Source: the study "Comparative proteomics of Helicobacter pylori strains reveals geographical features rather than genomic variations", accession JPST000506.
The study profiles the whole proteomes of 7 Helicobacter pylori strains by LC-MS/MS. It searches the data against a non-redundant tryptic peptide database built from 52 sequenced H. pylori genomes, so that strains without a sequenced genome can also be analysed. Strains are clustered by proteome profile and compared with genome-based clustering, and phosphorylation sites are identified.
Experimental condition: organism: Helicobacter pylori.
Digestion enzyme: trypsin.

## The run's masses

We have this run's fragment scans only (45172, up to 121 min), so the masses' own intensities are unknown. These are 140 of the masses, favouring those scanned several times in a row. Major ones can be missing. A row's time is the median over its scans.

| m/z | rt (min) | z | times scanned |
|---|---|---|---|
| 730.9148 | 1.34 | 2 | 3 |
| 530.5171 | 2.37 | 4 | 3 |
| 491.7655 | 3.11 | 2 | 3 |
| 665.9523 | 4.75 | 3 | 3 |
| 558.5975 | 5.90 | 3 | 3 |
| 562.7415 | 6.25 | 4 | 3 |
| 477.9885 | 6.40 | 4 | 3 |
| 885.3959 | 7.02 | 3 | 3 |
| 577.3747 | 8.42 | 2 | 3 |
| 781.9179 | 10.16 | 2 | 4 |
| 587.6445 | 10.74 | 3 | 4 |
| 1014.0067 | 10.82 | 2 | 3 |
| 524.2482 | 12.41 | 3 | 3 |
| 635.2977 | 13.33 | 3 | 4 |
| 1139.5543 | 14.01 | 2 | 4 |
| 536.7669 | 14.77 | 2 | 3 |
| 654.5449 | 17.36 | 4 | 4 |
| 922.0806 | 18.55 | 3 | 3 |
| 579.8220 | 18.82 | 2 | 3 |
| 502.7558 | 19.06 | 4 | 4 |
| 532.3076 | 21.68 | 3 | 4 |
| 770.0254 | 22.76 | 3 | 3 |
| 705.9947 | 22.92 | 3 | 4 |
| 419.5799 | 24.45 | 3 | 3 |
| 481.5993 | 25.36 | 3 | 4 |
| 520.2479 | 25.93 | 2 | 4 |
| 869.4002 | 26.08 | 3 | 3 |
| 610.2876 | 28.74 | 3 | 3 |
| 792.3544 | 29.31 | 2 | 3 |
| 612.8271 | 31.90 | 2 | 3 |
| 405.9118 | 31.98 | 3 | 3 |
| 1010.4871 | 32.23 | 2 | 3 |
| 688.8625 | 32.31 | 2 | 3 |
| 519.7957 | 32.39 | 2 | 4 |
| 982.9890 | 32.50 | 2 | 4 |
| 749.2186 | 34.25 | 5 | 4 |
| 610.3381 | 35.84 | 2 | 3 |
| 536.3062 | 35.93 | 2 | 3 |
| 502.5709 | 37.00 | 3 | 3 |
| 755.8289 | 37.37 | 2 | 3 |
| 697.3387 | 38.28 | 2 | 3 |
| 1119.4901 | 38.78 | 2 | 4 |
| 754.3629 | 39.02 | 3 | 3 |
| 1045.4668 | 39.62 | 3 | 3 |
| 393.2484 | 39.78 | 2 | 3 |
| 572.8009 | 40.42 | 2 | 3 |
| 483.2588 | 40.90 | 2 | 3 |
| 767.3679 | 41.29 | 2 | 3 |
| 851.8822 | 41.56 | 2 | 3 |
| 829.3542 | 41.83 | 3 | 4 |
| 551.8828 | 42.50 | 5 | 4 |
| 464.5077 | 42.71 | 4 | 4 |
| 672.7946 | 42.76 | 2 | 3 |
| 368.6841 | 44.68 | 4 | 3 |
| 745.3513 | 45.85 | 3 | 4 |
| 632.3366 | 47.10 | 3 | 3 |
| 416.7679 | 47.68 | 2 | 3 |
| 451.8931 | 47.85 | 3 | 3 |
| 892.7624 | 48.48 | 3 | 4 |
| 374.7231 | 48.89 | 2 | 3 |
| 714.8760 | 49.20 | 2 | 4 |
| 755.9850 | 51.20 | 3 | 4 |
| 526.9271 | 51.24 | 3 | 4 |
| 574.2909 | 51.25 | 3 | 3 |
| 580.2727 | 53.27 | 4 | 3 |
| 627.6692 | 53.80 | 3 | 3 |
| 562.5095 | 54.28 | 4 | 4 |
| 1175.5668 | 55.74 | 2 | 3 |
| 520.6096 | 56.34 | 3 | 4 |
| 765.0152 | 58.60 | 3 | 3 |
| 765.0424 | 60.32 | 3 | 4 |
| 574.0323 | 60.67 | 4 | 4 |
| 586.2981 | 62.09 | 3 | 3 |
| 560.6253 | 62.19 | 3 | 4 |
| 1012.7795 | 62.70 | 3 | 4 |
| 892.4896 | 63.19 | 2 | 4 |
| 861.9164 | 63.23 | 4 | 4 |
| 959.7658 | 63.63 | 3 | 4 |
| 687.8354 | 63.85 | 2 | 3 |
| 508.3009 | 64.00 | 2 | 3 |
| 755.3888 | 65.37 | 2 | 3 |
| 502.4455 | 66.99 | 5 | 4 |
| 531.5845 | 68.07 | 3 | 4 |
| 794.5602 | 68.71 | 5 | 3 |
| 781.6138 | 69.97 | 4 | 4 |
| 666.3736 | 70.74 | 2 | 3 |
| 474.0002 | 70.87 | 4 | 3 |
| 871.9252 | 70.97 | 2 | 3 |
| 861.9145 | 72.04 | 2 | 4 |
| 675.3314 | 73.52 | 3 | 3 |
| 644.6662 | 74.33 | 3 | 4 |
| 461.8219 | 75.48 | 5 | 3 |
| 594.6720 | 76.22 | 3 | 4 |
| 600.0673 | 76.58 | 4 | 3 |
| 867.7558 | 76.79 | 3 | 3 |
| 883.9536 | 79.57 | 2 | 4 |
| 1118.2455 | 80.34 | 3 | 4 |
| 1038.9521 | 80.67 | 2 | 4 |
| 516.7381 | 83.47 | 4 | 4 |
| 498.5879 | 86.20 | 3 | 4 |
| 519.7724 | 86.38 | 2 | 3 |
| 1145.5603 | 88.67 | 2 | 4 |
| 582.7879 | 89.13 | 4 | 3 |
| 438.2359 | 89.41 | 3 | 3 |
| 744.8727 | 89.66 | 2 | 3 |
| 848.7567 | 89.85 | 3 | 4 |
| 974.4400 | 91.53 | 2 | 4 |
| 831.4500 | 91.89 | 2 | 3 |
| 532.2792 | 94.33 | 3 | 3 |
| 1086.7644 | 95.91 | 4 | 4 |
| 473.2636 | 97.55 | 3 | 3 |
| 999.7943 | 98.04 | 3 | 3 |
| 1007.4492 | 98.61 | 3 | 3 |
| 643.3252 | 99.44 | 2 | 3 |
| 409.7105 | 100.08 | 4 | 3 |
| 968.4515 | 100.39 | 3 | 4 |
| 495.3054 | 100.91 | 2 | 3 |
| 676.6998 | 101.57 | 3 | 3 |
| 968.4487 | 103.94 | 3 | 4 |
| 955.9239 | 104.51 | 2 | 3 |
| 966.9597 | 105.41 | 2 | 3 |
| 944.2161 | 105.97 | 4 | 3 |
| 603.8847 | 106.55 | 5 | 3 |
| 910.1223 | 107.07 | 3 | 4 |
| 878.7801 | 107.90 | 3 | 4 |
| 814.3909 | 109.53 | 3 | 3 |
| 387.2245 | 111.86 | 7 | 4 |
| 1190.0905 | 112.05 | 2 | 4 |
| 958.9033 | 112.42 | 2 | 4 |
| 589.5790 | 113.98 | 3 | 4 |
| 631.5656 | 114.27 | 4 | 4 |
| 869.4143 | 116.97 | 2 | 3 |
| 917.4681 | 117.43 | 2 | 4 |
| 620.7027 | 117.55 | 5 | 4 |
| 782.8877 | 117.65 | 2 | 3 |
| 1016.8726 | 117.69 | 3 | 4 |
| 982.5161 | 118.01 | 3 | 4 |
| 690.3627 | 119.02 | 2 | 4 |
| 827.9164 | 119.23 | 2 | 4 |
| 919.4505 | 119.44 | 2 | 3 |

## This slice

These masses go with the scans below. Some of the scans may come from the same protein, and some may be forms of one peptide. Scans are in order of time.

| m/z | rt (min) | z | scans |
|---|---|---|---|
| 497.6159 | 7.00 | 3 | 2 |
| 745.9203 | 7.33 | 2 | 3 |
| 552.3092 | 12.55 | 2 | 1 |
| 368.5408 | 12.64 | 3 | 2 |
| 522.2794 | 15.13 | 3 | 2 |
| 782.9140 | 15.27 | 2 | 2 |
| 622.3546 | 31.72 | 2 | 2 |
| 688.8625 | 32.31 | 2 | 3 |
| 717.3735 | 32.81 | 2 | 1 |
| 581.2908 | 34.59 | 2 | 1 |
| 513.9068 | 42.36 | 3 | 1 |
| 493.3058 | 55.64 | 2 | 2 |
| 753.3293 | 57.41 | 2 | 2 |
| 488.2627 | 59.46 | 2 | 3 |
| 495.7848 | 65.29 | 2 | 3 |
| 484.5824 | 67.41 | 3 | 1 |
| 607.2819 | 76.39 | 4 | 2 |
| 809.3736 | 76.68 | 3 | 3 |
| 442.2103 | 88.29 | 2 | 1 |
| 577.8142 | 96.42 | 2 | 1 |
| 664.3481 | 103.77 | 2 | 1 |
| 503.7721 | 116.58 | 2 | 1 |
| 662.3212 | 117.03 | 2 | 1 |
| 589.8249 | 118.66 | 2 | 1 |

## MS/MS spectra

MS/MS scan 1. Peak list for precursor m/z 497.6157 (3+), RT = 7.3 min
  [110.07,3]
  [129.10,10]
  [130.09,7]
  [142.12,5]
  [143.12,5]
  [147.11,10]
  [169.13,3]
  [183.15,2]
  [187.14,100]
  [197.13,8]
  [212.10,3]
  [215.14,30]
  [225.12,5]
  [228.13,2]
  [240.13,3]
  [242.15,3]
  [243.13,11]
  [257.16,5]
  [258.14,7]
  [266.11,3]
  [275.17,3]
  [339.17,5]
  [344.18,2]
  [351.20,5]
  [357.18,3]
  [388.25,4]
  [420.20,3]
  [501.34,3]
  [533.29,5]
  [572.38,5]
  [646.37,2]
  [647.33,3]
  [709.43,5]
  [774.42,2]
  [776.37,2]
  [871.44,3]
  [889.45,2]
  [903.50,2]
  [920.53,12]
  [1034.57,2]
Ions assigned: y1 at 147.11 | y2 at 275.17 | y3 at 388.25 | y4 at 501.34 | y5 at 572.38 | y6 at 709.43 | y8 at 920.53 | y9 at 1034.57 | b2 at 215.14 | b3 at 344.18 | y1-H2O at 129.10 | y1-NH3 at 130.09 | y2-H2O at 257.16 | y2-NH3 at 258.14 | y8-NH3 at 903.50 | b2-H2O at 197.13 | a2 at 187.14 | int. NP at 212.10 | int. LE-H2O at 225.12 | int. LN at 228.13 | int. LQ at 242.15 | int. LE at 243.13 | int. ELN-H2O at 339.17 | int. ELN at 357.18 | int. PNHA at 420.20 | int. PNHAIL at 646.37 | imm H at 110.07
Top candidate: TLELNPNHAILQK
ID confidence: near certain, 99%
From: Chaperone protein HtpG (htpG, P56116)

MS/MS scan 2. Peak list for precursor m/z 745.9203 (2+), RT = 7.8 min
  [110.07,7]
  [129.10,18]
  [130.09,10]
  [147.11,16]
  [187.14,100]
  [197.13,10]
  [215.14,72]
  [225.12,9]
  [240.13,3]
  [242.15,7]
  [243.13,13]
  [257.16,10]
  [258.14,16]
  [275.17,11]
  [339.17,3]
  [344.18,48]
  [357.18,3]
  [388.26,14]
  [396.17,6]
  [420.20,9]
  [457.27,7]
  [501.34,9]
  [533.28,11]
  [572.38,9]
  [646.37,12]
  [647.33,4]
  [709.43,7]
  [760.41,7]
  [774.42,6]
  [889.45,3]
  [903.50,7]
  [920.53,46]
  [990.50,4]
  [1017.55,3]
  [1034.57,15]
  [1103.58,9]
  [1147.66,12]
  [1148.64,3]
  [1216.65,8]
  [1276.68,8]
Same neutral mass as scan 1, at another charge. Recurring here: scan 1's y1, y2, y3, y4, y5, y6, y8 and y9.
Ions assigned: y1 at 147.11 | y2 at 275.17 | y3 at 388.26 | y4 at 501.34 | y5 at 572.38 | y6 at 709.43 | y8 at 920.53 | y9 at 1034.57 | y10 at 1147.66 | b2 at 215.14 | b3 at 344.18 | b4 at 457.27 | b9 at 990.50 | b10 at 1103.58 | b11 at 1216.65 | y1-H2O at 129.10 | y1-NH3 at 130.09 | y2-H2O at 257.16 | y2-NH3 at 258.14 | y8-NH3 at 903.50 | y9-NH3 at 1017.55 | b2-H2O at 197.13 | a2 at 187.14 | int. LE-H2O at 225.12 | int. LQ at 242.15 | int. LE at 243.13 | int. ELN-H2O at 339.17 | int. ELN at 357.18 | int. PNHA at 420.20 | int. PNHAI at 533.28 | int. PNHAIL at 646.37 | imm H at 110.07
Top candidate: TLELNPNHAILQK
ID confidence: near certain, 99%
From: Chaperone protein HtpG (htpG, P56116)

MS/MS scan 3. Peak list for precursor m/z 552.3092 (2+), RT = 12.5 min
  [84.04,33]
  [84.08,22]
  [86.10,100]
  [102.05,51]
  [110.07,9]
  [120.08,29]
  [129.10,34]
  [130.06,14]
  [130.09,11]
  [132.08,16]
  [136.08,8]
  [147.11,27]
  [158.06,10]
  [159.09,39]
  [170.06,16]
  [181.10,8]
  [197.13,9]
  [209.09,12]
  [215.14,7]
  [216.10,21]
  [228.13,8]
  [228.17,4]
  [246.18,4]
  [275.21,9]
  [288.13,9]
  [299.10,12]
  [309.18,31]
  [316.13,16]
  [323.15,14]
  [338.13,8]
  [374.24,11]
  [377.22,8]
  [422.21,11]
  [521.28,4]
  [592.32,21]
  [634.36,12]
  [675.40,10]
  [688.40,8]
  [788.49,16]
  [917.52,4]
Ions assigned: y1 at 147.11 | y2 at 275.21 | y6 at 675.40 | y7 at 788.49 | y8 at 917.52 | b2 at 316.13 | y1-H2O at 129.10 | y1-NH3 at 130.09 | a2 at 288.13 | imm E-H2O at 84.04 | imm K-NH3 at 84.08 | imm L/I at 86.10 | imm E at 102.05 | imm W at 159.09
Top candidate: WEIDSVVKK
ID confidence: near certain, 99%
From: Chaperone protein HtpG (htpG, P56116)
Further peaks fit a co-eluting peptide: NAHVVALEESNINLK, 3+, precursor 550.97. Ions: b3 at 323.15 | y3 at 374.24 | b4 at 422.21 | b5 at 521.28 | b6 at 592.32 | y6 at 688.40

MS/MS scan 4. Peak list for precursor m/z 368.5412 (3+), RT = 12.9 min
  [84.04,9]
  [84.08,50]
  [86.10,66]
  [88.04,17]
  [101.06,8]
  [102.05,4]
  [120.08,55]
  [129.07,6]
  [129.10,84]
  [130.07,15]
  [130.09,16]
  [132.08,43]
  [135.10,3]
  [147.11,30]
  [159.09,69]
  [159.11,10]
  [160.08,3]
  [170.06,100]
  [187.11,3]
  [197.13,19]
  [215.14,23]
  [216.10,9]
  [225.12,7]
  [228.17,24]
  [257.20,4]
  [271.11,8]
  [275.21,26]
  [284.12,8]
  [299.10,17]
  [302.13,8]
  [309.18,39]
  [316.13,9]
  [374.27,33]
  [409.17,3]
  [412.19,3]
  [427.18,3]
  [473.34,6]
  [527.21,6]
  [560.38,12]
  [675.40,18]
The same neutral mass as scan 3, in a different charge state and at about the same time. Recurring here: scan 3's b2, y1, y2 and y6.
Ions assigned: y1 at 147.11 | y2 at 275.21 | y3 at 374.27 | y4 at 473.34 | y5 at 560.38 | y6 at 675.40 | b2 at 316.13 | y1-H2O at 129.10 | y1-NH3 at 130.09 | y2-H2O at 257.20 | int. DSV-H2O at 284.12 | int. DSV at 302.13 | imm E-H2O at 84.04 | imm K-NH3 at 84.08 | imm L/I at 86.10 | imm D at 88.04 | imm E at 102.05 | imm W at 159.09
Top candidate: WEIDSVVKK
ID confidence: near certain, 99%
From: Chaperone protein HtpG (htpG, P56116)

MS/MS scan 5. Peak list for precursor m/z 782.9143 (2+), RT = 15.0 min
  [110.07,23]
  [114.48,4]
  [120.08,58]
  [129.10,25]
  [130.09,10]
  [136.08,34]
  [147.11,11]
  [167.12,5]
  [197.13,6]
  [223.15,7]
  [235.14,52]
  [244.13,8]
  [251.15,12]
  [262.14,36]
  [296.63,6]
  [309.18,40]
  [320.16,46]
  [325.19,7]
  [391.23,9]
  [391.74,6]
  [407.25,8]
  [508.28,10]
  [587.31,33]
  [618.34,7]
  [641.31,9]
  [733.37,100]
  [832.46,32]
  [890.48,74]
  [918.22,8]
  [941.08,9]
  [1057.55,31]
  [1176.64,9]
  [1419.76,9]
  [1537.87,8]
Ions assigned: y1 at 147.11 | y2 at 262.14 | y4 at 508.28 | y7 at 832.46 | b2 at 251.15 | b3 at 407.25 | b5 at 618.34 | b6 at 733.37 | b9 at 1057.55 | y1-H2O at 129.10 | y1-NH3 at 130.09 | y2-H2O at 244.13 | a2 at 223.15 | int. PLN at 325.19 | imm H at 110.07 | imm F at 120.08
Top candidate: HLRPNDPLNFVDK
ID confidence: near certain, 99%
From: Acetyl-coenzyme A carboxylase carboxyl transferase subunit beta (accD, A0A2T6VQ98)

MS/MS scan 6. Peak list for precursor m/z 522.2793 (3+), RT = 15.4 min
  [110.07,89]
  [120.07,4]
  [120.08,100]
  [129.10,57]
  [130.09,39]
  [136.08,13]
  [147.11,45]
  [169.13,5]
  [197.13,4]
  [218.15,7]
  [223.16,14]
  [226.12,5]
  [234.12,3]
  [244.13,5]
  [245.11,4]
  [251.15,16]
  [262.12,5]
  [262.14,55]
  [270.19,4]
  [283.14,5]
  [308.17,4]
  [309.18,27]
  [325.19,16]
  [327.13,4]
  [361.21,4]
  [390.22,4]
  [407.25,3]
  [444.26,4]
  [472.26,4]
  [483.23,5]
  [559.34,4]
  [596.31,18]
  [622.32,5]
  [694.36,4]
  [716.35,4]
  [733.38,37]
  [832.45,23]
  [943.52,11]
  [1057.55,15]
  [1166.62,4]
The same neutral mass as scan 5, at another charge and at about the same time. Recurring here: scan 5's b2, b3, b6, b9, y1, y2 and y7.
Ions assigned: y1 at 147.11 | y2 at 262.14 | y3 at 361.21 | y5 at 622.32 | y7 at 832.45 | b2 at 251.15 | b3 at 407.25 | b6 at 733.38 | b8 at 943.52 | b8^2+ at 472.26 | b9 at 1057.55 | y1-H2O at 129.10 | y1-NH3 at 130.09 | y2-H2O at 244.13 | y2-NH3 at 245.11 | b3-NH3 at 390.22 | b6-NH3 at 716.35 | a2 at 223.16 | int. NF-CO at 234.12 | int. NF at 262.12 | int. LR at 270.19 | int. PLN at 325.19 | int. PND at 327.13 | int. RPND at 483.23 | imm H at 110.07 | imm F at 120.08
Top candidate: HLRPNDPLNFVDK
ID confidence: near certain, 99%
From: Acetyl-coenzyme A carboxylase carboxyl transferase subunit beta (accD, A0A2T6VQ98)

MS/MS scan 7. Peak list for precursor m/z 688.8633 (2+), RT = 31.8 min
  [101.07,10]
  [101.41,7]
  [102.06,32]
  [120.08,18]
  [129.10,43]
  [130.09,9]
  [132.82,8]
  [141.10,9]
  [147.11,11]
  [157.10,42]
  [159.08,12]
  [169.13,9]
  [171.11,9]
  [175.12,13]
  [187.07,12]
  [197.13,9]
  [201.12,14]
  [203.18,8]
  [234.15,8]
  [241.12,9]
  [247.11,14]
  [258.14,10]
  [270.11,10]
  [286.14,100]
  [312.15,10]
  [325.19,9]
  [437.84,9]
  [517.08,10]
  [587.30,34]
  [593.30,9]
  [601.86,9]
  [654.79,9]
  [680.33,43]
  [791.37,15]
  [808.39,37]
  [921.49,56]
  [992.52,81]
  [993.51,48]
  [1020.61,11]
Ions assigned: y1 at 175.12 | y5 at 593.30 | y6 at 680.33 | y7 at 808.39 | y8 at 921.49 | y9 at 992.52 | b2 at 157.10 | b3 at 286.14 | y7-NH3 at 791.37 | a2 at 129.10 | a3 at 258.14 | int. SA at 159.08 | int. VA at 171.11 | int. GE at 187.07 | imm Q at 101.07 | imm E at 102.06 | imm F at 120.08
Top candidate: VGEVALQSAEFAR
ID confidence: near certain, 99%
From: TMEM205-like domain-containing protein (BB406_03745, A0A083YCS9)

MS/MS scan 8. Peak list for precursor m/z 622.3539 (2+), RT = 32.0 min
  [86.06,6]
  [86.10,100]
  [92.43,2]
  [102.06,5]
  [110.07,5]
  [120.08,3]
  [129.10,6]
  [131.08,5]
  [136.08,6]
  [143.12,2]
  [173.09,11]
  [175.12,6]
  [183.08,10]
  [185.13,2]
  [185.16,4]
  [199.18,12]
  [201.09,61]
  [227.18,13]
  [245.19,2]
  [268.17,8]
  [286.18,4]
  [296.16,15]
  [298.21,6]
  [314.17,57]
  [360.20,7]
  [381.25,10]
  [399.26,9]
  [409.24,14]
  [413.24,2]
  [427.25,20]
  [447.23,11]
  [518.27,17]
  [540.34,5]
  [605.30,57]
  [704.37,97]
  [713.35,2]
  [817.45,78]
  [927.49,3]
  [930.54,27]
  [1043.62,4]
Ions assigned: y1 at 175.12 | y4 at 360.20 | y5 at 447.23 | y6 at 518.27 | y7 at 605.30 | y8 at 704.37 | y9 at 817.45 | y10 at 930.54 | y11 at 1043.62 | b2 at 201.09 | b3 at 314.17 | b4 at 427.25 | b5 at 540.34 | b2-H2O at 183.08 | b3-H2O at 296.16 | b4-H2O at 409.24 | a1 at 102.06 | a2 at 173.09 | a3 at 286.18 | a4 at 399.26 | int. AL at 185.13 | int. LL-CO at 199.18 | int. LL at 227.18 | int. ALL at 298.21 | imm L/I at 86.10
Top candidate: EALLIVSASGGAR
ID confidence: near certain, 99%
From: Acetyl-coenzyme A carboxylase carboxyl transferase subunit beta (accD, A0A2T6VQ98)

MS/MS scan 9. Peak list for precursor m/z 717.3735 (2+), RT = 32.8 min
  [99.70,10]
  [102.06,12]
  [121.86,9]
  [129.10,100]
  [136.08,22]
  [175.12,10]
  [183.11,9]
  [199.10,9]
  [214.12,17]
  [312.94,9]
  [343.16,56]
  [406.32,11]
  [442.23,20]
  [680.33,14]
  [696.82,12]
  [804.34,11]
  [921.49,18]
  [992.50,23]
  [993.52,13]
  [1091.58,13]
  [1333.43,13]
Against scan 7, the neutral mass is about 57.02 Da heavier. Shared peaks include scan 7's y1, y6, y8 and y9. Moved by the same mass: that scan's b2 to 214.12, b3 to 343.16.
Ions assigned: y1 at 175.12 | y6 at 680.33 | y8 at 921.49 | y9 at 992.50 | y10 at 1091.58 | b2 at 214.12 | b3 at 343.16 | b4 at 442.23 | a1 at 129.10 | imm E at 102.06
Top candidate: [Carbamidomethyl]-VGEVALQSAEFAR
ID confidence: likely, 70%
Close rivals: none of these - long shot, 30%
From: TMEM205-like domain-containing protein (BB406_03745, A0A083YCS9), if the peptide is right

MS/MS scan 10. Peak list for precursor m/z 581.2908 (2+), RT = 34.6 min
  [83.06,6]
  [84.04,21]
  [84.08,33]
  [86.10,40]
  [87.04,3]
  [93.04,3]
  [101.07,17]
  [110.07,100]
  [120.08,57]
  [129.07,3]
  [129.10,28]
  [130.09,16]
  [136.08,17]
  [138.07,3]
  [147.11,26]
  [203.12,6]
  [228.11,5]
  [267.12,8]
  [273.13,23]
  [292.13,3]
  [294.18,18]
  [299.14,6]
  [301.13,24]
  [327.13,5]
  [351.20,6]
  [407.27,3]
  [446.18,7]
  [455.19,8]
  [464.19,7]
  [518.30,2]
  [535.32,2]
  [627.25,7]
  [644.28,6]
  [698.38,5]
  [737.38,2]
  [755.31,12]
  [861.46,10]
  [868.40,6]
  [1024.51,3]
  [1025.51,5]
Ions assigned: y1 at 147.11 | y2 at 294.18 | y3 at 407.27 | y4 at 535.32 | y5 at 698.38 | y6 at 861.46 | y7 at 1024.51 | b2 at 301.13 | b3 at 464.19 | b4 at 627.25 | b5 at 755.31 | b6 at 868.40 | y1-H2O at 129.10 | y1-NH3 at 130.09 | y4-NH3 at 518.30 | b3-H2O at 446.18 | a2 at 273.13 | int. YQ at 292.13 | int. YY-CO at 299.14 | int. YY at 327.13 | int. YYQ at 455.19 | imm Q-NH3 at 84.04 | imm K-NH3 at 84.08 | imm L/I at 86.10 | imm Q at 101.07 | imm H at 110.07 | imm F at 120.08 | imm Y at 136.08
Top candidate: HYYYQLFK
ID confidence: near certain, 99%
From: Exonuclease (HGK51_01825, A0ABD7CBT4)

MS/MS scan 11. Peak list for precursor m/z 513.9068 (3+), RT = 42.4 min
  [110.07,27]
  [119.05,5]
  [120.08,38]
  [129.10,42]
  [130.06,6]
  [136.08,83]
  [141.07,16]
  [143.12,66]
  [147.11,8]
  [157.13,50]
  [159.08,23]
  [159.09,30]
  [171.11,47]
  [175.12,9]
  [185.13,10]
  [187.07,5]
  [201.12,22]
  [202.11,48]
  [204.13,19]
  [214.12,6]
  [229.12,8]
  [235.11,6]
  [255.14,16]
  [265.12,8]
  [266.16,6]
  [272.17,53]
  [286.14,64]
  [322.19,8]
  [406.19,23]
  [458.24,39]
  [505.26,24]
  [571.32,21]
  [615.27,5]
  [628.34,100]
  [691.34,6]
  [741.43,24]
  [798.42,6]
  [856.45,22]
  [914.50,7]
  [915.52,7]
Ions assigned: y1 at 147.11 | y2 at 204.13 | y4 at 406.19 | y5 at 505.26 | y6 at 691.34 | b2 at 214.12 | b6 at 615.27 | y1-H2O at 129.10 | imm Y at 136.08 | imm W at 159.09
Top candidate: VNSDQAYAWVSDGK
ID confidence: near certain, 99%
From: Chaperone protein HtpG (htpG, P56116)

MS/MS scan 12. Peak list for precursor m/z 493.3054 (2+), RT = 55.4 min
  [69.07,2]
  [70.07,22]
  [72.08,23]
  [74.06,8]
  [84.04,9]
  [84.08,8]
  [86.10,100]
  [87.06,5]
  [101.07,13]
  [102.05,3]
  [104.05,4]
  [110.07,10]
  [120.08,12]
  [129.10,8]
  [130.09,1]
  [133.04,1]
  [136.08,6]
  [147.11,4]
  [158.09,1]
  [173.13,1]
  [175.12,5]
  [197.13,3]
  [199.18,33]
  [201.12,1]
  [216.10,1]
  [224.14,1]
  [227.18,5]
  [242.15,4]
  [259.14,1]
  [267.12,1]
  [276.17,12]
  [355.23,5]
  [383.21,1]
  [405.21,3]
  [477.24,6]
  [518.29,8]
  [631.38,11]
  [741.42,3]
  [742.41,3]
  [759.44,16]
Ions assigned: y1 at 175.12 | y2 at 276.17 | y3 at 405.21 | y4 at 518.29 | y5 at 631.38 | y6 at 759.44 | b2 at 227.18 | b3 at 355.23 | y1-NH3 at 158.09 | y2-NH3 at 259.14 | y6-NH3 at 742.41 | a2 at 199.18 | int. IQ at 242.15 | imm T at 74.06 | imm E-H2O at 84.04 | imm L/I at 86.10 | imm Q at 101.07 | imm E at 102.05
Top candidate: LIQLLETR
ID confidence: near certain, 99%
From: Exonuclease (HGK51_01825, A0ABD7CBT4)

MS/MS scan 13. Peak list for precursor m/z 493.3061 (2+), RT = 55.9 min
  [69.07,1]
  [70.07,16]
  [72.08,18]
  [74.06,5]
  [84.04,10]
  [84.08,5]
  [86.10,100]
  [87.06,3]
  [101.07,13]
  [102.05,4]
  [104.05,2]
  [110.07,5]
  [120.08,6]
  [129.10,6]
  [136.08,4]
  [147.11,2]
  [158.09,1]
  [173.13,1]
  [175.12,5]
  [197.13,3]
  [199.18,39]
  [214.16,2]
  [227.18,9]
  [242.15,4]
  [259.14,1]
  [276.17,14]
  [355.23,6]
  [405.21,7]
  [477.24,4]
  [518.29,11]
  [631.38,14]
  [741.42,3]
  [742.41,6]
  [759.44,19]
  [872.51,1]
The same precursor as scan 12. Recurring here: that scan's b2, b3, y1, y2, y3, y4, y5 and y6.
Ions assigned: y1 at 175.12 | y2 at 276.17 | y3 at 405.21 | y4 at 518.29 | y5 at 631.38 | y6 at 759.44 | b2 at 227.18 | b3 at 355.23 | y1-NH3 at 158.09 | y2-NH3 at 259.14 | y6-H2O at 741.42 | y6-NH3 at 742.41 | a2 at 199.18 | int. IQ-CO at 214.16 | int. IQ at 242.15 | imm T at 74.06 | imm E-H2O at 84.04 | imm L/I at 86.10 | imm Q at 101.07 | imm E at 102.05
Top candidate: LIQLLETR
ID confidence: near certain, 99%
From: Exonuclease (HGK51_01825, A0ABD7CBT4)

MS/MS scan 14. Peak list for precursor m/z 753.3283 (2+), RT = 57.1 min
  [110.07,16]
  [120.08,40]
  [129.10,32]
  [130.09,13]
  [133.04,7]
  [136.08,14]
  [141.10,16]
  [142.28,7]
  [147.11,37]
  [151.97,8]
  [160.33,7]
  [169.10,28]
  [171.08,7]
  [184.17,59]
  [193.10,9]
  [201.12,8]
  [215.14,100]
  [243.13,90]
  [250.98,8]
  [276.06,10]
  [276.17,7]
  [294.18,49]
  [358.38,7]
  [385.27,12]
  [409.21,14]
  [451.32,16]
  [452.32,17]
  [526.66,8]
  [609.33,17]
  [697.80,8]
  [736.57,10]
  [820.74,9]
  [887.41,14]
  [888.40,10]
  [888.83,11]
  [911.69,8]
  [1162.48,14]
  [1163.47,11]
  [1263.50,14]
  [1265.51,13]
Ions assigned: y1 at 147.11 | y2 at 294.18 | y3 at 409.21 | y5 at 609.33 | y7 at 887.41 | y9 at 1162.48 | y10 at 1263.50 | b2 at 243.13 | y1-H2O at 129.10 | y1-NH3 at 130.09 | y2-H2O at 276.17 | a2 at 215.14 | int. SI at 201.12 | int. DC[Carbamidomethyl] at 276.06 | imm F at 120.08 | imm C(cam) at 133.04 | imm Y at 136.08
Top candidate: LETDC[Carbamidomethyl]DYSIDFK
ID confidence: near certain, 99%
From: Exonuclease (HGK51_01825, A0ABD7CBT4)

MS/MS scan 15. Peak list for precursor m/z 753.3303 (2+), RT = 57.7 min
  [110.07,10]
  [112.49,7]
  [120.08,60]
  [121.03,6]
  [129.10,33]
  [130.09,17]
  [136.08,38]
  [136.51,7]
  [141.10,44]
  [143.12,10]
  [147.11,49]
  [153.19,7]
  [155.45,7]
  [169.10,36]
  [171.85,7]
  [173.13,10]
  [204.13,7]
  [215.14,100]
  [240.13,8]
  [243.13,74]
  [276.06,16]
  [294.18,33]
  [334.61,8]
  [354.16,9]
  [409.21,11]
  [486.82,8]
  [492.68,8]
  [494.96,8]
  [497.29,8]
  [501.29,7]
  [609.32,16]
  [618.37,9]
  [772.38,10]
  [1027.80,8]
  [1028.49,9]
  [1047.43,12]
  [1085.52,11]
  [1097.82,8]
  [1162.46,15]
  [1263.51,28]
The same precursor as scan 14. The peaks in common include scan 14's b2, y1, y2, y3, y5, y9 and y10.
Ions assigned: y1 at 147.11 | y2 at 294.18 | y3 at 409.21 | y5 at 609.32 | y6 at 772.38 | y8 at 1047.43 | y9 at 1162.46 | y10 at 1263.51 | b2 at 243.13 | y1-H2O at 129.10 | y1-NH3 at 130.09 | a2 at 215.14 | int. DC[Carbamidomethyl] at 276.06 | imm F at 120.08 | imm Y at 136.08
Top candidate: LETDC[Carbamidomethyl]DYSIDFK
ID confidence: near certain, 99%
From: Exonuclease (HGK51_01825, A0ABD7CBT4)

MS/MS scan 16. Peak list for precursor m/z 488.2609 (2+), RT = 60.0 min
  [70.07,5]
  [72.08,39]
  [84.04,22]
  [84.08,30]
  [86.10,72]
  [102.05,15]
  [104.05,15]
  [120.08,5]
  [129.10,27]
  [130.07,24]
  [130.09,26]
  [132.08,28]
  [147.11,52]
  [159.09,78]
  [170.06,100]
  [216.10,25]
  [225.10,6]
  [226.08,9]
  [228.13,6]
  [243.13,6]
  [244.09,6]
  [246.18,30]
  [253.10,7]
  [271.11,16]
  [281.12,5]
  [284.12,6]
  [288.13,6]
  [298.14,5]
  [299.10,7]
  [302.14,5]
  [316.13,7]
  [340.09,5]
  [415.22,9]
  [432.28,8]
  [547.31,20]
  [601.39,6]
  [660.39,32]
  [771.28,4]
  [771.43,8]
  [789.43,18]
Compared with scan 4, the neutral mass is about 128.09 Da lighter. Recurring here: that scan's b2 and y1. Moved by the same mass: scan 4's y3 to 246.18 (y2 here), y5 to 432.28 (y4 here), y6 to 547.31 (y5 here).
Ions assigned: y1 at 147.11 | y2 at 246.18 | y4 at 432.28 | y5 at 547.31 | y6 at 660.39 | y7 at 789.43 | b2 at 316.13 | y1-H2O at 129.10 | y1-NH3 at 130.09 | y7-H2O at 771.43 | a2 at 288.13 | int. EI at 243.13 | imm V at 72.08 | imm E-H2O at 84.04 | imm K-NH3 at 84.08 | imm L/I at 86.10 | imm E at 102.05 | imm W at 159.09
Top candidate: WEIDSVVK
ID confidence: near certain, 99%
From: Chaperone protein HtpG (htpG, P56116)

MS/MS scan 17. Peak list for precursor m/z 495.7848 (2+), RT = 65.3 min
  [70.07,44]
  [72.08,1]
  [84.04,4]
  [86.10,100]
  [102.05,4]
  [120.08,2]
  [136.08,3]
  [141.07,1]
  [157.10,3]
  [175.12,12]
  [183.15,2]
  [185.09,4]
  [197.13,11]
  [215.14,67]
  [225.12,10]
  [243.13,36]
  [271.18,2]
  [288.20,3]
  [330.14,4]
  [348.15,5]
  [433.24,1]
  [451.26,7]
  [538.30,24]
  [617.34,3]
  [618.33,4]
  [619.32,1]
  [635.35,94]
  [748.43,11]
Ions assigned: y1 at 175.12 | y2 at 288.20 | y3 at 451.26 | y4 at 538.30 | y5 at 635.35 | y6 at 748.43 | b2 at 243.13 | y2-NH3 at 271.18 | y5-H2O at 617.34 | y5-NH3 at 618.33 | b2-H2O at 225.12 | a1 at 102.05 | a2 at 215.14 | int. PS-CO at 157.10 | int. PS at 185.09 | int. PSY-H2O at 330.14 | int. PSY at 348.15 | imm P at 70.07 | imm E-H2O at 84.04 | imm L/I at 86.10 | imm Y at 136.08
Top candidate: ELLPSYLR
ID confidence: near certain, 99%
From: Chaperone protein HtpG (htpG, P56116)

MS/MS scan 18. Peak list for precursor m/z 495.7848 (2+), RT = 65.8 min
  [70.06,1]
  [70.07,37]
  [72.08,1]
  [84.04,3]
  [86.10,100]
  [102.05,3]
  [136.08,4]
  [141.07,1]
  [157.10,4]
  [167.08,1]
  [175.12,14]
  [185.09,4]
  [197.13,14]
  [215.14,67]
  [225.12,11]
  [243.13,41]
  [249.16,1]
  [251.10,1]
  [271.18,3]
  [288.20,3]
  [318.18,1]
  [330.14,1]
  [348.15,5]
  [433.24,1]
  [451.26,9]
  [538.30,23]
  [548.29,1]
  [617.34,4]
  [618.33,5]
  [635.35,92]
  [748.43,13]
The same precursor as scan 17. Recurring here: scan 17's b2, y1, y2, y3, y4, y5 and y6.
Ions assigned: y1 at 175.12 | y2 at 288.20 | y3 at 451.26 | y4 at 538.30 | y5 at 635.35 | y5^2+ at 318.18 | y6 at 748.43 | b2 at 243.13 | y2-NH3 at 271.18 | y5-H2O at 617.34 | y5-NH3 at 618.33 | b2-H2O at 225.12 | a1 at 102.05 | a2 at 215.14 | int. PS-CO at 157.10 | int. PS-H2O at 167.08 | int. PS at 185.09 | int. SY at 251.10 | int. PSY-H2O at 330.14 | int. PSY at 348.15 | imm P at 70.07 | imm E-H2O at 84.04 | imm L/I at 86.10 | imm Y at 136.08
Top candidate: ELLPSYLR
ID confidence: near certain, 99%
From: Chaperone protein HtpG (htpG, P56116)

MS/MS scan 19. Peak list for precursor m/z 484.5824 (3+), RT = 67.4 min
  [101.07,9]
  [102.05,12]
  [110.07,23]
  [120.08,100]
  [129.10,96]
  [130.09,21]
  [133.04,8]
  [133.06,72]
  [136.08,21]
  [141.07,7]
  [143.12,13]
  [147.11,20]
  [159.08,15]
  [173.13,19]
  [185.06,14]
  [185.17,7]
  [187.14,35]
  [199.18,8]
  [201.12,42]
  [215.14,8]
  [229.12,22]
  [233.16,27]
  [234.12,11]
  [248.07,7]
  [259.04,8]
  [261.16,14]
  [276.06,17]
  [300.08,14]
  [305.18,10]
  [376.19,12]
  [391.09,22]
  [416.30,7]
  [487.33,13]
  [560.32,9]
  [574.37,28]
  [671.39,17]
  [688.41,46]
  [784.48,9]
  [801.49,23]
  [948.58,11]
Ions assigned: y1 at 147.11 | y3 at 416.30 | y4 at 487.33 | y5 at 574.37 | y6 at 688.41 | y7 at 801.49 | b2 at 276.06 | b3 at 391.09 | y1-H2O at 129.10 | y1-NH3 at 130.09 | y6-NH3 at 671.39 | a2 at 248.07 | int. DLF at 376.19 | imm F at 120.08
Top candidate: DC[Carbamidomethyl]DLFLNSALRK
ID confidence: near certain, 99%
From: Exonuclease (HGK51_01825, A0ABD7CBT4)

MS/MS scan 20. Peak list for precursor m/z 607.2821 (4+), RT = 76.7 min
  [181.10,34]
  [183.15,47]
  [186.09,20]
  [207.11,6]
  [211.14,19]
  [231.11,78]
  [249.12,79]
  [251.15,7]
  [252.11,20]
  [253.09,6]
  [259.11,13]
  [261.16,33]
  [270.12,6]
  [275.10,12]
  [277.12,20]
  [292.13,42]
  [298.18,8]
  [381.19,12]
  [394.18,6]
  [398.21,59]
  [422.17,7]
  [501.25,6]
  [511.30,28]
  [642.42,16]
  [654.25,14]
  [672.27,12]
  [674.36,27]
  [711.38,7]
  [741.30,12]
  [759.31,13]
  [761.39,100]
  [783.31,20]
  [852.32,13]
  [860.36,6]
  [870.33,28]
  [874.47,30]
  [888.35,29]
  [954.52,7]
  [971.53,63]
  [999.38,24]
Ions assigned: y2 at 261.16 | y3 at 398.21 | y4 at 511.30 | y5 at 674.36 | y6 at 761.39 | y7 at 874.47 | y8 at 971.53 | b2 at 277.12 | y3-NH3 at 381.19 | b2-H2O at 259.11 | b3-H2O at 422.17 | a2 at 249.12 | int. PL-CO at 183.15 | int. PL at 211.14 | int. IH at 251.15 | int. HN at 252.11 | int. HD at 253.09 | int. YQ at 292.13 | int. PLS at 298.18 | int. SYIH at 501.25 | int. PLSYIH at 711.38
Top candidate: EFYQSFAHDNSEPLSYIHNK
ID confidence: very likely, 90%
From: Chaperone protein HtpG (htpG, P56116)

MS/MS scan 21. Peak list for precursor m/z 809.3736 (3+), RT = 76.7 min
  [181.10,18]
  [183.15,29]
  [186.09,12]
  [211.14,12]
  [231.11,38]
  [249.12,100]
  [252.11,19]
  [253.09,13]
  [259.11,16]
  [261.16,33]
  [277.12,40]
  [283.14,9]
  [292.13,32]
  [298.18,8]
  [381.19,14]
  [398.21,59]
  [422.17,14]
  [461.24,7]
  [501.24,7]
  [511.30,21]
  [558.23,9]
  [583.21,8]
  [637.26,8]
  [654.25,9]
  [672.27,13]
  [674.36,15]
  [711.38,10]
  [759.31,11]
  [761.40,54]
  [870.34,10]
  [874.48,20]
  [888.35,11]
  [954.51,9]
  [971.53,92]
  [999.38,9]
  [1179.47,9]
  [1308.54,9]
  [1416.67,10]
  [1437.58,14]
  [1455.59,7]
Same neutral mass as scan 20, in a different charge state and at about the same time. Recurring here: scan 20's b2, y2, y3, y4, y5, y6, y7 and y8.
Ions assigned: y2 at 261.16 | y3 at 398.21 | y4 at 511.30 | y5 at 674.36 | y6 at 761.40 | y7 at 874.48 | y8 at 971.53 | y12 at 1416.67 | b2 at 277.12 | b12 at 1455.59 | y3-NH3 at 381.19 | y8-NH3 at 954.51 | b2-H2O at 259.11 | b3-H2O at 422.17 | b5-H2O at 637.26 | b11-H2O at 1308.54 | b12-H2O at 1437.58 | a2 at 249.12 | int. PL-CO at 183.15 | int. PL at 211.14 | int. HN at 252.11 | int. HD at 253.09 | int. YQ at 292.13 | int. PLS at 298.18 | int. PLSY at 461.24 | int. SYIH at 501.24 | int. PLSYIH at 711.38
Top candidate: EFYQSFAHDNSEPLSYIHNK
ID confidence: very likely, 90%
From: Chaperone protein HtpG (htpG, P56116)

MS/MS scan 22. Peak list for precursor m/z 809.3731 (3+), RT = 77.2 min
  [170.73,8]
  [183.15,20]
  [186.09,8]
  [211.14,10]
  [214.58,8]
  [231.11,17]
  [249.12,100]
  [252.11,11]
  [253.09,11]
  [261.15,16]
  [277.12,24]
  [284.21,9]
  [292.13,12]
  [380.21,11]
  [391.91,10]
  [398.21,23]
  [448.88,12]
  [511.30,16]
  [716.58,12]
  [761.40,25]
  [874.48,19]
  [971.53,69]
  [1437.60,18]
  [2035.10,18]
Same precursor as scan 21. Shared peaks include that scan's b2, y2, y3, y4, y6, y7 and y8.
Ions assigned: y2 at 261.15 | y3 at 398.21 | y4 at 511.30 | y6 at 761.40 | y7 at 874.48 | y8 at 971.53 | b2 at 277.12 | a2 at 249.12 | int. PL-CO at 183.15 | int. PL at 211.14 | int. HN at 252.11 | int. HD at 253.09 | int. YQ at 292.13
Top candidate: EFYQSFAHDNSEPLSYIHNK
ID confidence: very likely, 90%
From: Chaperone protein HtpG (htpG, P56116)

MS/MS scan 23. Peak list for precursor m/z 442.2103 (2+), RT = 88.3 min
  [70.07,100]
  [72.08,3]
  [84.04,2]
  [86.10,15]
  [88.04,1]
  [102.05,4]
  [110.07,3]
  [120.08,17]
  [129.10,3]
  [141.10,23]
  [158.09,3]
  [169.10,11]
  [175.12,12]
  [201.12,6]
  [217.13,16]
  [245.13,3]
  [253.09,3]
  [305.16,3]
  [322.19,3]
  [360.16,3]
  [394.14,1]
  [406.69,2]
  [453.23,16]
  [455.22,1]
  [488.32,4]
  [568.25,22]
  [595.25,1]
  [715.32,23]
Ions assigned: y1 at 175.12 | y2 at 322.19 | y3 at 453.23 | y4 at 568.25 | y5 at 715.32 | y6^2+ at 406.69 | b2 at 169.10 | y1-NH3 at 158.09 | y2-NH3 at 305.16 | a2 at 141.10 | int. PF-CO at 217.13 | int. PF at 245.13 | int. PFD at 360.16 | int. FDM at 394.14 | imm P at 70.07 | imm D at 88.04 | imm F at 120.08
Top candidate: APFDMFR
ID confidence: near certain, 99%
From: Chaperone protein HtpG (htpG, P56116)

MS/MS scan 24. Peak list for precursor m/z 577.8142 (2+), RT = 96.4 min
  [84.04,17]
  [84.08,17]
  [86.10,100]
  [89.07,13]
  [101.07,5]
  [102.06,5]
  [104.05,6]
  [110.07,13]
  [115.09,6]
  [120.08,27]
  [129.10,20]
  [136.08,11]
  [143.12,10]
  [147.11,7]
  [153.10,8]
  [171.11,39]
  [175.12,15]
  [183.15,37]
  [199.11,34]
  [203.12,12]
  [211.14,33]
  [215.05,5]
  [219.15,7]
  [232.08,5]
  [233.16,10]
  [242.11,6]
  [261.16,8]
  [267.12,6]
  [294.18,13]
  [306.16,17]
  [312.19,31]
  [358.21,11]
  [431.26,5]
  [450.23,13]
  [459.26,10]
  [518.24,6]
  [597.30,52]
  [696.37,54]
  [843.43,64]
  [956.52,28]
Ions assigned: y1 at 175.12 | y4 at 450.23 | y5 at 597.30 | y6 at 696.37 | y7 at 843.43 | y8 at 956.52 | b2 at 199.11 | b3 at 312.19 | b4 at 459.26 | b3-H2O at 294.18 | a2 at 171.11 | a4 at 431.26 | int. PL-CO at 183.15 | int. PL at 211.14 | int. LF-CO at 233.16 | int. LF at 261.16 | int. PLF at 358.21 | imm L/I at 86.10 | imm F at 120.08
Top candidate: TPLFVFSSTR
ID confidence: near certain, 99%
From: a variant or close relative of Exonuclease (HGK51_01825, A0ABD7CBT4)

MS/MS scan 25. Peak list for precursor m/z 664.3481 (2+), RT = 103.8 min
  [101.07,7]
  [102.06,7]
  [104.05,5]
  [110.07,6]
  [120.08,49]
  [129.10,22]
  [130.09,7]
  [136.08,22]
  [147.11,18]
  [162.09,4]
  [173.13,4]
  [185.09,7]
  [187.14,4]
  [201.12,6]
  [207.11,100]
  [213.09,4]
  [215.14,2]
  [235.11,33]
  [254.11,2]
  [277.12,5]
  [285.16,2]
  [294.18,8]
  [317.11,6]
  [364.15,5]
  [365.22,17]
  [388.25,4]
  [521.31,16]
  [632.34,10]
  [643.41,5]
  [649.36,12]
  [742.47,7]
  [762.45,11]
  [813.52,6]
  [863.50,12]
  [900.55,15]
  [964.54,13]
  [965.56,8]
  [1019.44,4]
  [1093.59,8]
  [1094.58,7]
Ions assigned: y1 at 147.11 | y2 at 294.18 | y3 at 365.22 | y5 at 521.31 | y6 at 649.36 | y7 at 762.45 | y8 at 863.50 | y9 at 964.54 | y10 at 1093.59 | b2 at 235.11 | b3 at 364.15 | y1-H2O at 129.10 | y1-NH3 at 130.09 | y6-NH3 at 632.34 | a2 at 207.11 | int. TI-CO at 187.14 | int. TI at 215.14 | int. FE at 277.12 | int. QGV at 285.16 | imm Q at 101.07 | imm E at 102.06 | imm F at 120.08
Top candidate: SFETTIQGVAFK
ID confidence: near certain, 99%
From: Exonuclease (HGK51_01825, A0ABD7CBT4)

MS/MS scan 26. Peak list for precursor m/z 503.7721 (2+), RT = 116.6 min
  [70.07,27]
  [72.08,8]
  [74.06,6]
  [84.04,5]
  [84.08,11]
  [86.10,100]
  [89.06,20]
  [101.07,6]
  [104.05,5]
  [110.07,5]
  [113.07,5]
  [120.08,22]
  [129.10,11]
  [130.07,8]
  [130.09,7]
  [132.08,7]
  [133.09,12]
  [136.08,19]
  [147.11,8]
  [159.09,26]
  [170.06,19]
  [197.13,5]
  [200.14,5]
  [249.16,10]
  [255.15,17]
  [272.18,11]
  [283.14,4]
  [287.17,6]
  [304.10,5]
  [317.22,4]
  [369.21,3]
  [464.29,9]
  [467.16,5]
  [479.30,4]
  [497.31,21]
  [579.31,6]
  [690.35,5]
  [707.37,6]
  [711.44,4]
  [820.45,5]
Ions assigned: y1 at 147.11 | y3 at 317.22 | y4 at 464.29 | y5 at 579.31 | y6 at 707.37 | y7 at 820.45 | y1-H2O at 129.10 | y1-NH3 at 130.09 | y6-NH3 at 690.35 | a2 at 272.18 | imm Q-NH3 at 84.04 | imm K-NH3 at 84.08 | imm L/I at 86.10 | imm Q at 101.07 | imm F at 120.08 | imm W at 159.09
Top candidate: WLQDFGLK
ID confidence: near certain, 99%
From: Polyprenyl synthetase family protein (F7218_04520, A0A7K1P0C9)

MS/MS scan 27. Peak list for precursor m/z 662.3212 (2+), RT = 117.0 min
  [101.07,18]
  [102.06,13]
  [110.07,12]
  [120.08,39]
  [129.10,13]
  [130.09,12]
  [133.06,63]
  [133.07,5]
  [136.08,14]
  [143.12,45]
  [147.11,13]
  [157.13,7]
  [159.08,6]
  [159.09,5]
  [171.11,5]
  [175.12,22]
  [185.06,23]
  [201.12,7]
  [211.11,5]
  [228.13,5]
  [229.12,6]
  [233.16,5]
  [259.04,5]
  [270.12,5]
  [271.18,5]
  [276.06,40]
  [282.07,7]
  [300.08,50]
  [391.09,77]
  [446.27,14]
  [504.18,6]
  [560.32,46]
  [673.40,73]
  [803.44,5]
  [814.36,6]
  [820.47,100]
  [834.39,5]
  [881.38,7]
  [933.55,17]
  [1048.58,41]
Relative to scan 19, the neutral mass is about 128.10 Da lighter. The peaks in common include that scan's b2 and b3. Moved by the same mass: scan 19's y5 to 446.27 (y4 here), y6 to 560.32 (y5 here), y7 to 673.40 (y6 here).
Ions assigned: y1 at 175.12 | y4 at 446.27 | y5 at 560.32 | y6 at 673.40 | y7 at 820.47 | y8 at 933.55 | y9 at 1048.58 | b2 at 276.06 | b3 at 391.09 | b4 at 504.18 | y2-NH3 at 271.18 | y7-NH3 at 803.44 | int. SA at 159.08 | int. DL-CO at 201.12 | int. LN at 228.13 | int. DL at 229.12 | imm F at 120.08
Top candidate: DC[Carbamidomethyl]DLFLNSALR
ID confidence: near certain, 99%
From: Exonuclease (HGK51_01825, A0ABD7CBT4)

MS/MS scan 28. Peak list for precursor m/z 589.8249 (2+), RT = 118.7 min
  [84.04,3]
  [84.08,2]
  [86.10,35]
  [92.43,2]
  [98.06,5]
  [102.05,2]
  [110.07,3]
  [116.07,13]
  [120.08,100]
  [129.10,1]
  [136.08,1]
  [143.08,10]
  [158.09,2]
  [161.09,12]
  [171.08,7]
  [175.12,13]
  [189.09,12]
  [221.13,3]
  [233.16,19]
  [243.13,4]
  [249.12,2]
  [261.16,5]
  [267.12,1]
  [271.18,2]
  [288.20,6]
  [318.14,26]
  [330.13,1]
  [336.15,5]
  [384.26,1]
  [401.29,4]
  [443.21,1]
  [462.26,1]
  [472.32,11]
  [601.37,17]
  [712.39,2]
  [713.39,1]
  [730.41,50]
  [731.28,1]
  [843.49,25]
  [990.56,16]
Ions assigned: y1 at 175.12 | y2 at 288.20 | y3 at 401.29 | y4 at 472.32 | y5 at 601.37 | y6 at 730.41 | y7 at 843.49 | y8 at 990.56 | b2 at 189.09 | b3 at 336.15 | y1-NH3 at 158.09 | y2-NH3 at 271.18 | y3-NH3 at 384.26 | y6-H2O at 712.39 | y6-NH3 at 713.39 | b2-H2O at 171.08 | b3-H2O at 318.14 | a2 at 161.09 | int. TF-CO at 221.13 | int. FI-CO at 233.16 | int. IE at 243.13 | int. TF at 249.12 | int. FI at 261.16 | int. EEA at 330.13 | int. IEEA at 443.21 | imm E-H2O at 84.04 | imm L/I at 86.10 | imm E at 102.05 | imm F at 120.08
Top candidate: STFIEEALIR
ID confidence: near certain, 99%
From: Uncharacterized protein (ATCC43526_ICEHptfs3_13, A0A060CZL8)

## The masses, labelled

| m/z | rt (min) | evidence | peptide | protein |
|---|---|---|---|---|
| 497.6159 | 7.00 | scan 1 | TLELNPNHAILQK | htpG |
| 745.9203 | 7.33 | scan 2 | TLELNPNHAILQK | htpG |
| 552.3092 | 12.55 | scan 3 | WEIDSVVKK | htpG |
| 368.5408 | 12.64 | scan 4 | WEIDSVVKK | htpG |
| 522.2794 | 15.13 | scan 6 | HLRPNDPLNFVDK | accD |
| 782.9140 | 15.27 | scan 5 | HLRPNDPLNFVDK | accD |
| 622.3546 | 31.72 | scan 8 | EALLIVSASGGAR | accD |
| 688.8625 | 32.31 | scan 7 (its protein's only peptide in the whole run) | VGEVALQSAEFAR | TMEM205-like domain-containing protein (A0A083YCS9) (rests on one peptide) |
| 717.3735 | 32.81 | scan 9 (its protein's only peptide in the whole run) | [Carbamidomethyl]-VGEVALQSAEFAR (uncertain) | TMEM205-like domain-containing protein (A0A083YCS9), if the peptide is right (rests on one peptide) |
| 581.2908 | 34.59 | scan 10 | HYYYQLFK | Exonuclease (A0ABD7CBT4) |
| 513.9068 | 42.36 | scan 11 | VNSDQAYAWVSDGK | htpG |
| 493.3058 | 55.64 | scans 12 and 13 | LIQLLETR | Exonuclease (A0ABD7CBT4) |
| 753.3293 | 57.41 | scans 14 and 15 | LETDC[Carbamidomethyl]DYSIDFK | Exonuclease (A0ABD7CBT4) |
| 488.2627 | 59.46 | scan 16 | WEIDSVVK | htpG |
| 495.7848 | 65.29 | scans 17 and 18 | ELLPSYLR | htpG |
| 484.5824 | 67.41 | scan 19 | DC[Carbamidomethyl]DLFLNSALRK | Exonuclease (A0ABD7CBT4) |
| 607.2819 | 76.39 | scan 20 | EFYQSFAHDNSEPLSYIHNK | htpG |
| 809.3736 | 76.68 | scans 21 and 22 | EFYQSFAHDNSEPLSYIHNK | htpG |
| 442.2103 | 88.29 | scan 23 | APFDMFR | htpG |
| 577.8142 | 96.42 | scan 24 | TPLFVFSSTR | a variant or close relative of Exonuclease (A0ABD7CBT4) |
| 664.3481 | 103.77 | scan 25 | SFETTIQGVAFK | Exonuclease (A0ABD7CBT4) |
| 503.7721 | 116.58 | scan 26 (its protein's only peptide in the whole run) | WLQDFGLK | Polyprenyl synthetase family protein (A0A7K1P0C9) (rests on one peptide) |
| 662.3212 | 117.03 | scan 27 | DC[Carbamidomethyl]DLFLNSALR | Exonuclease (A0ABD7CBT4) |
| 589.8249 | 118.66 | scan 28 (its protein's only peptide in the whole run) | STFIEEALIR | Uncharacterized protein (A0A060CZL8) (rests on one peptide) |

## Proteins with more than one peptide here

- Scans 1, 2, 3, 4, 11, 16, 17, 18, 20, 21, 22 and 23: 7 peptides of Chaperone protein HtpG (htpG, P56116). These scans cover residues 143-156, 188-196, 253-272, 289-295, 317-324 and 562-574 of its 621 residues.
- Scans 5, 6 and 8: 2 peptides of Acetyl-coenzyme A carboxylase carboxyl transferase subunit beta (accD, A0A2T6VQ98). These scans cover residues 80-92 and 158-170 of its 289 residues.
- Scans 10, 12, 13, 14, 15, 19, 24, 25 and 27: 7 peptides of Exonuclease (HGK51_01825, A0ABD7CBT4) or of its close relatives.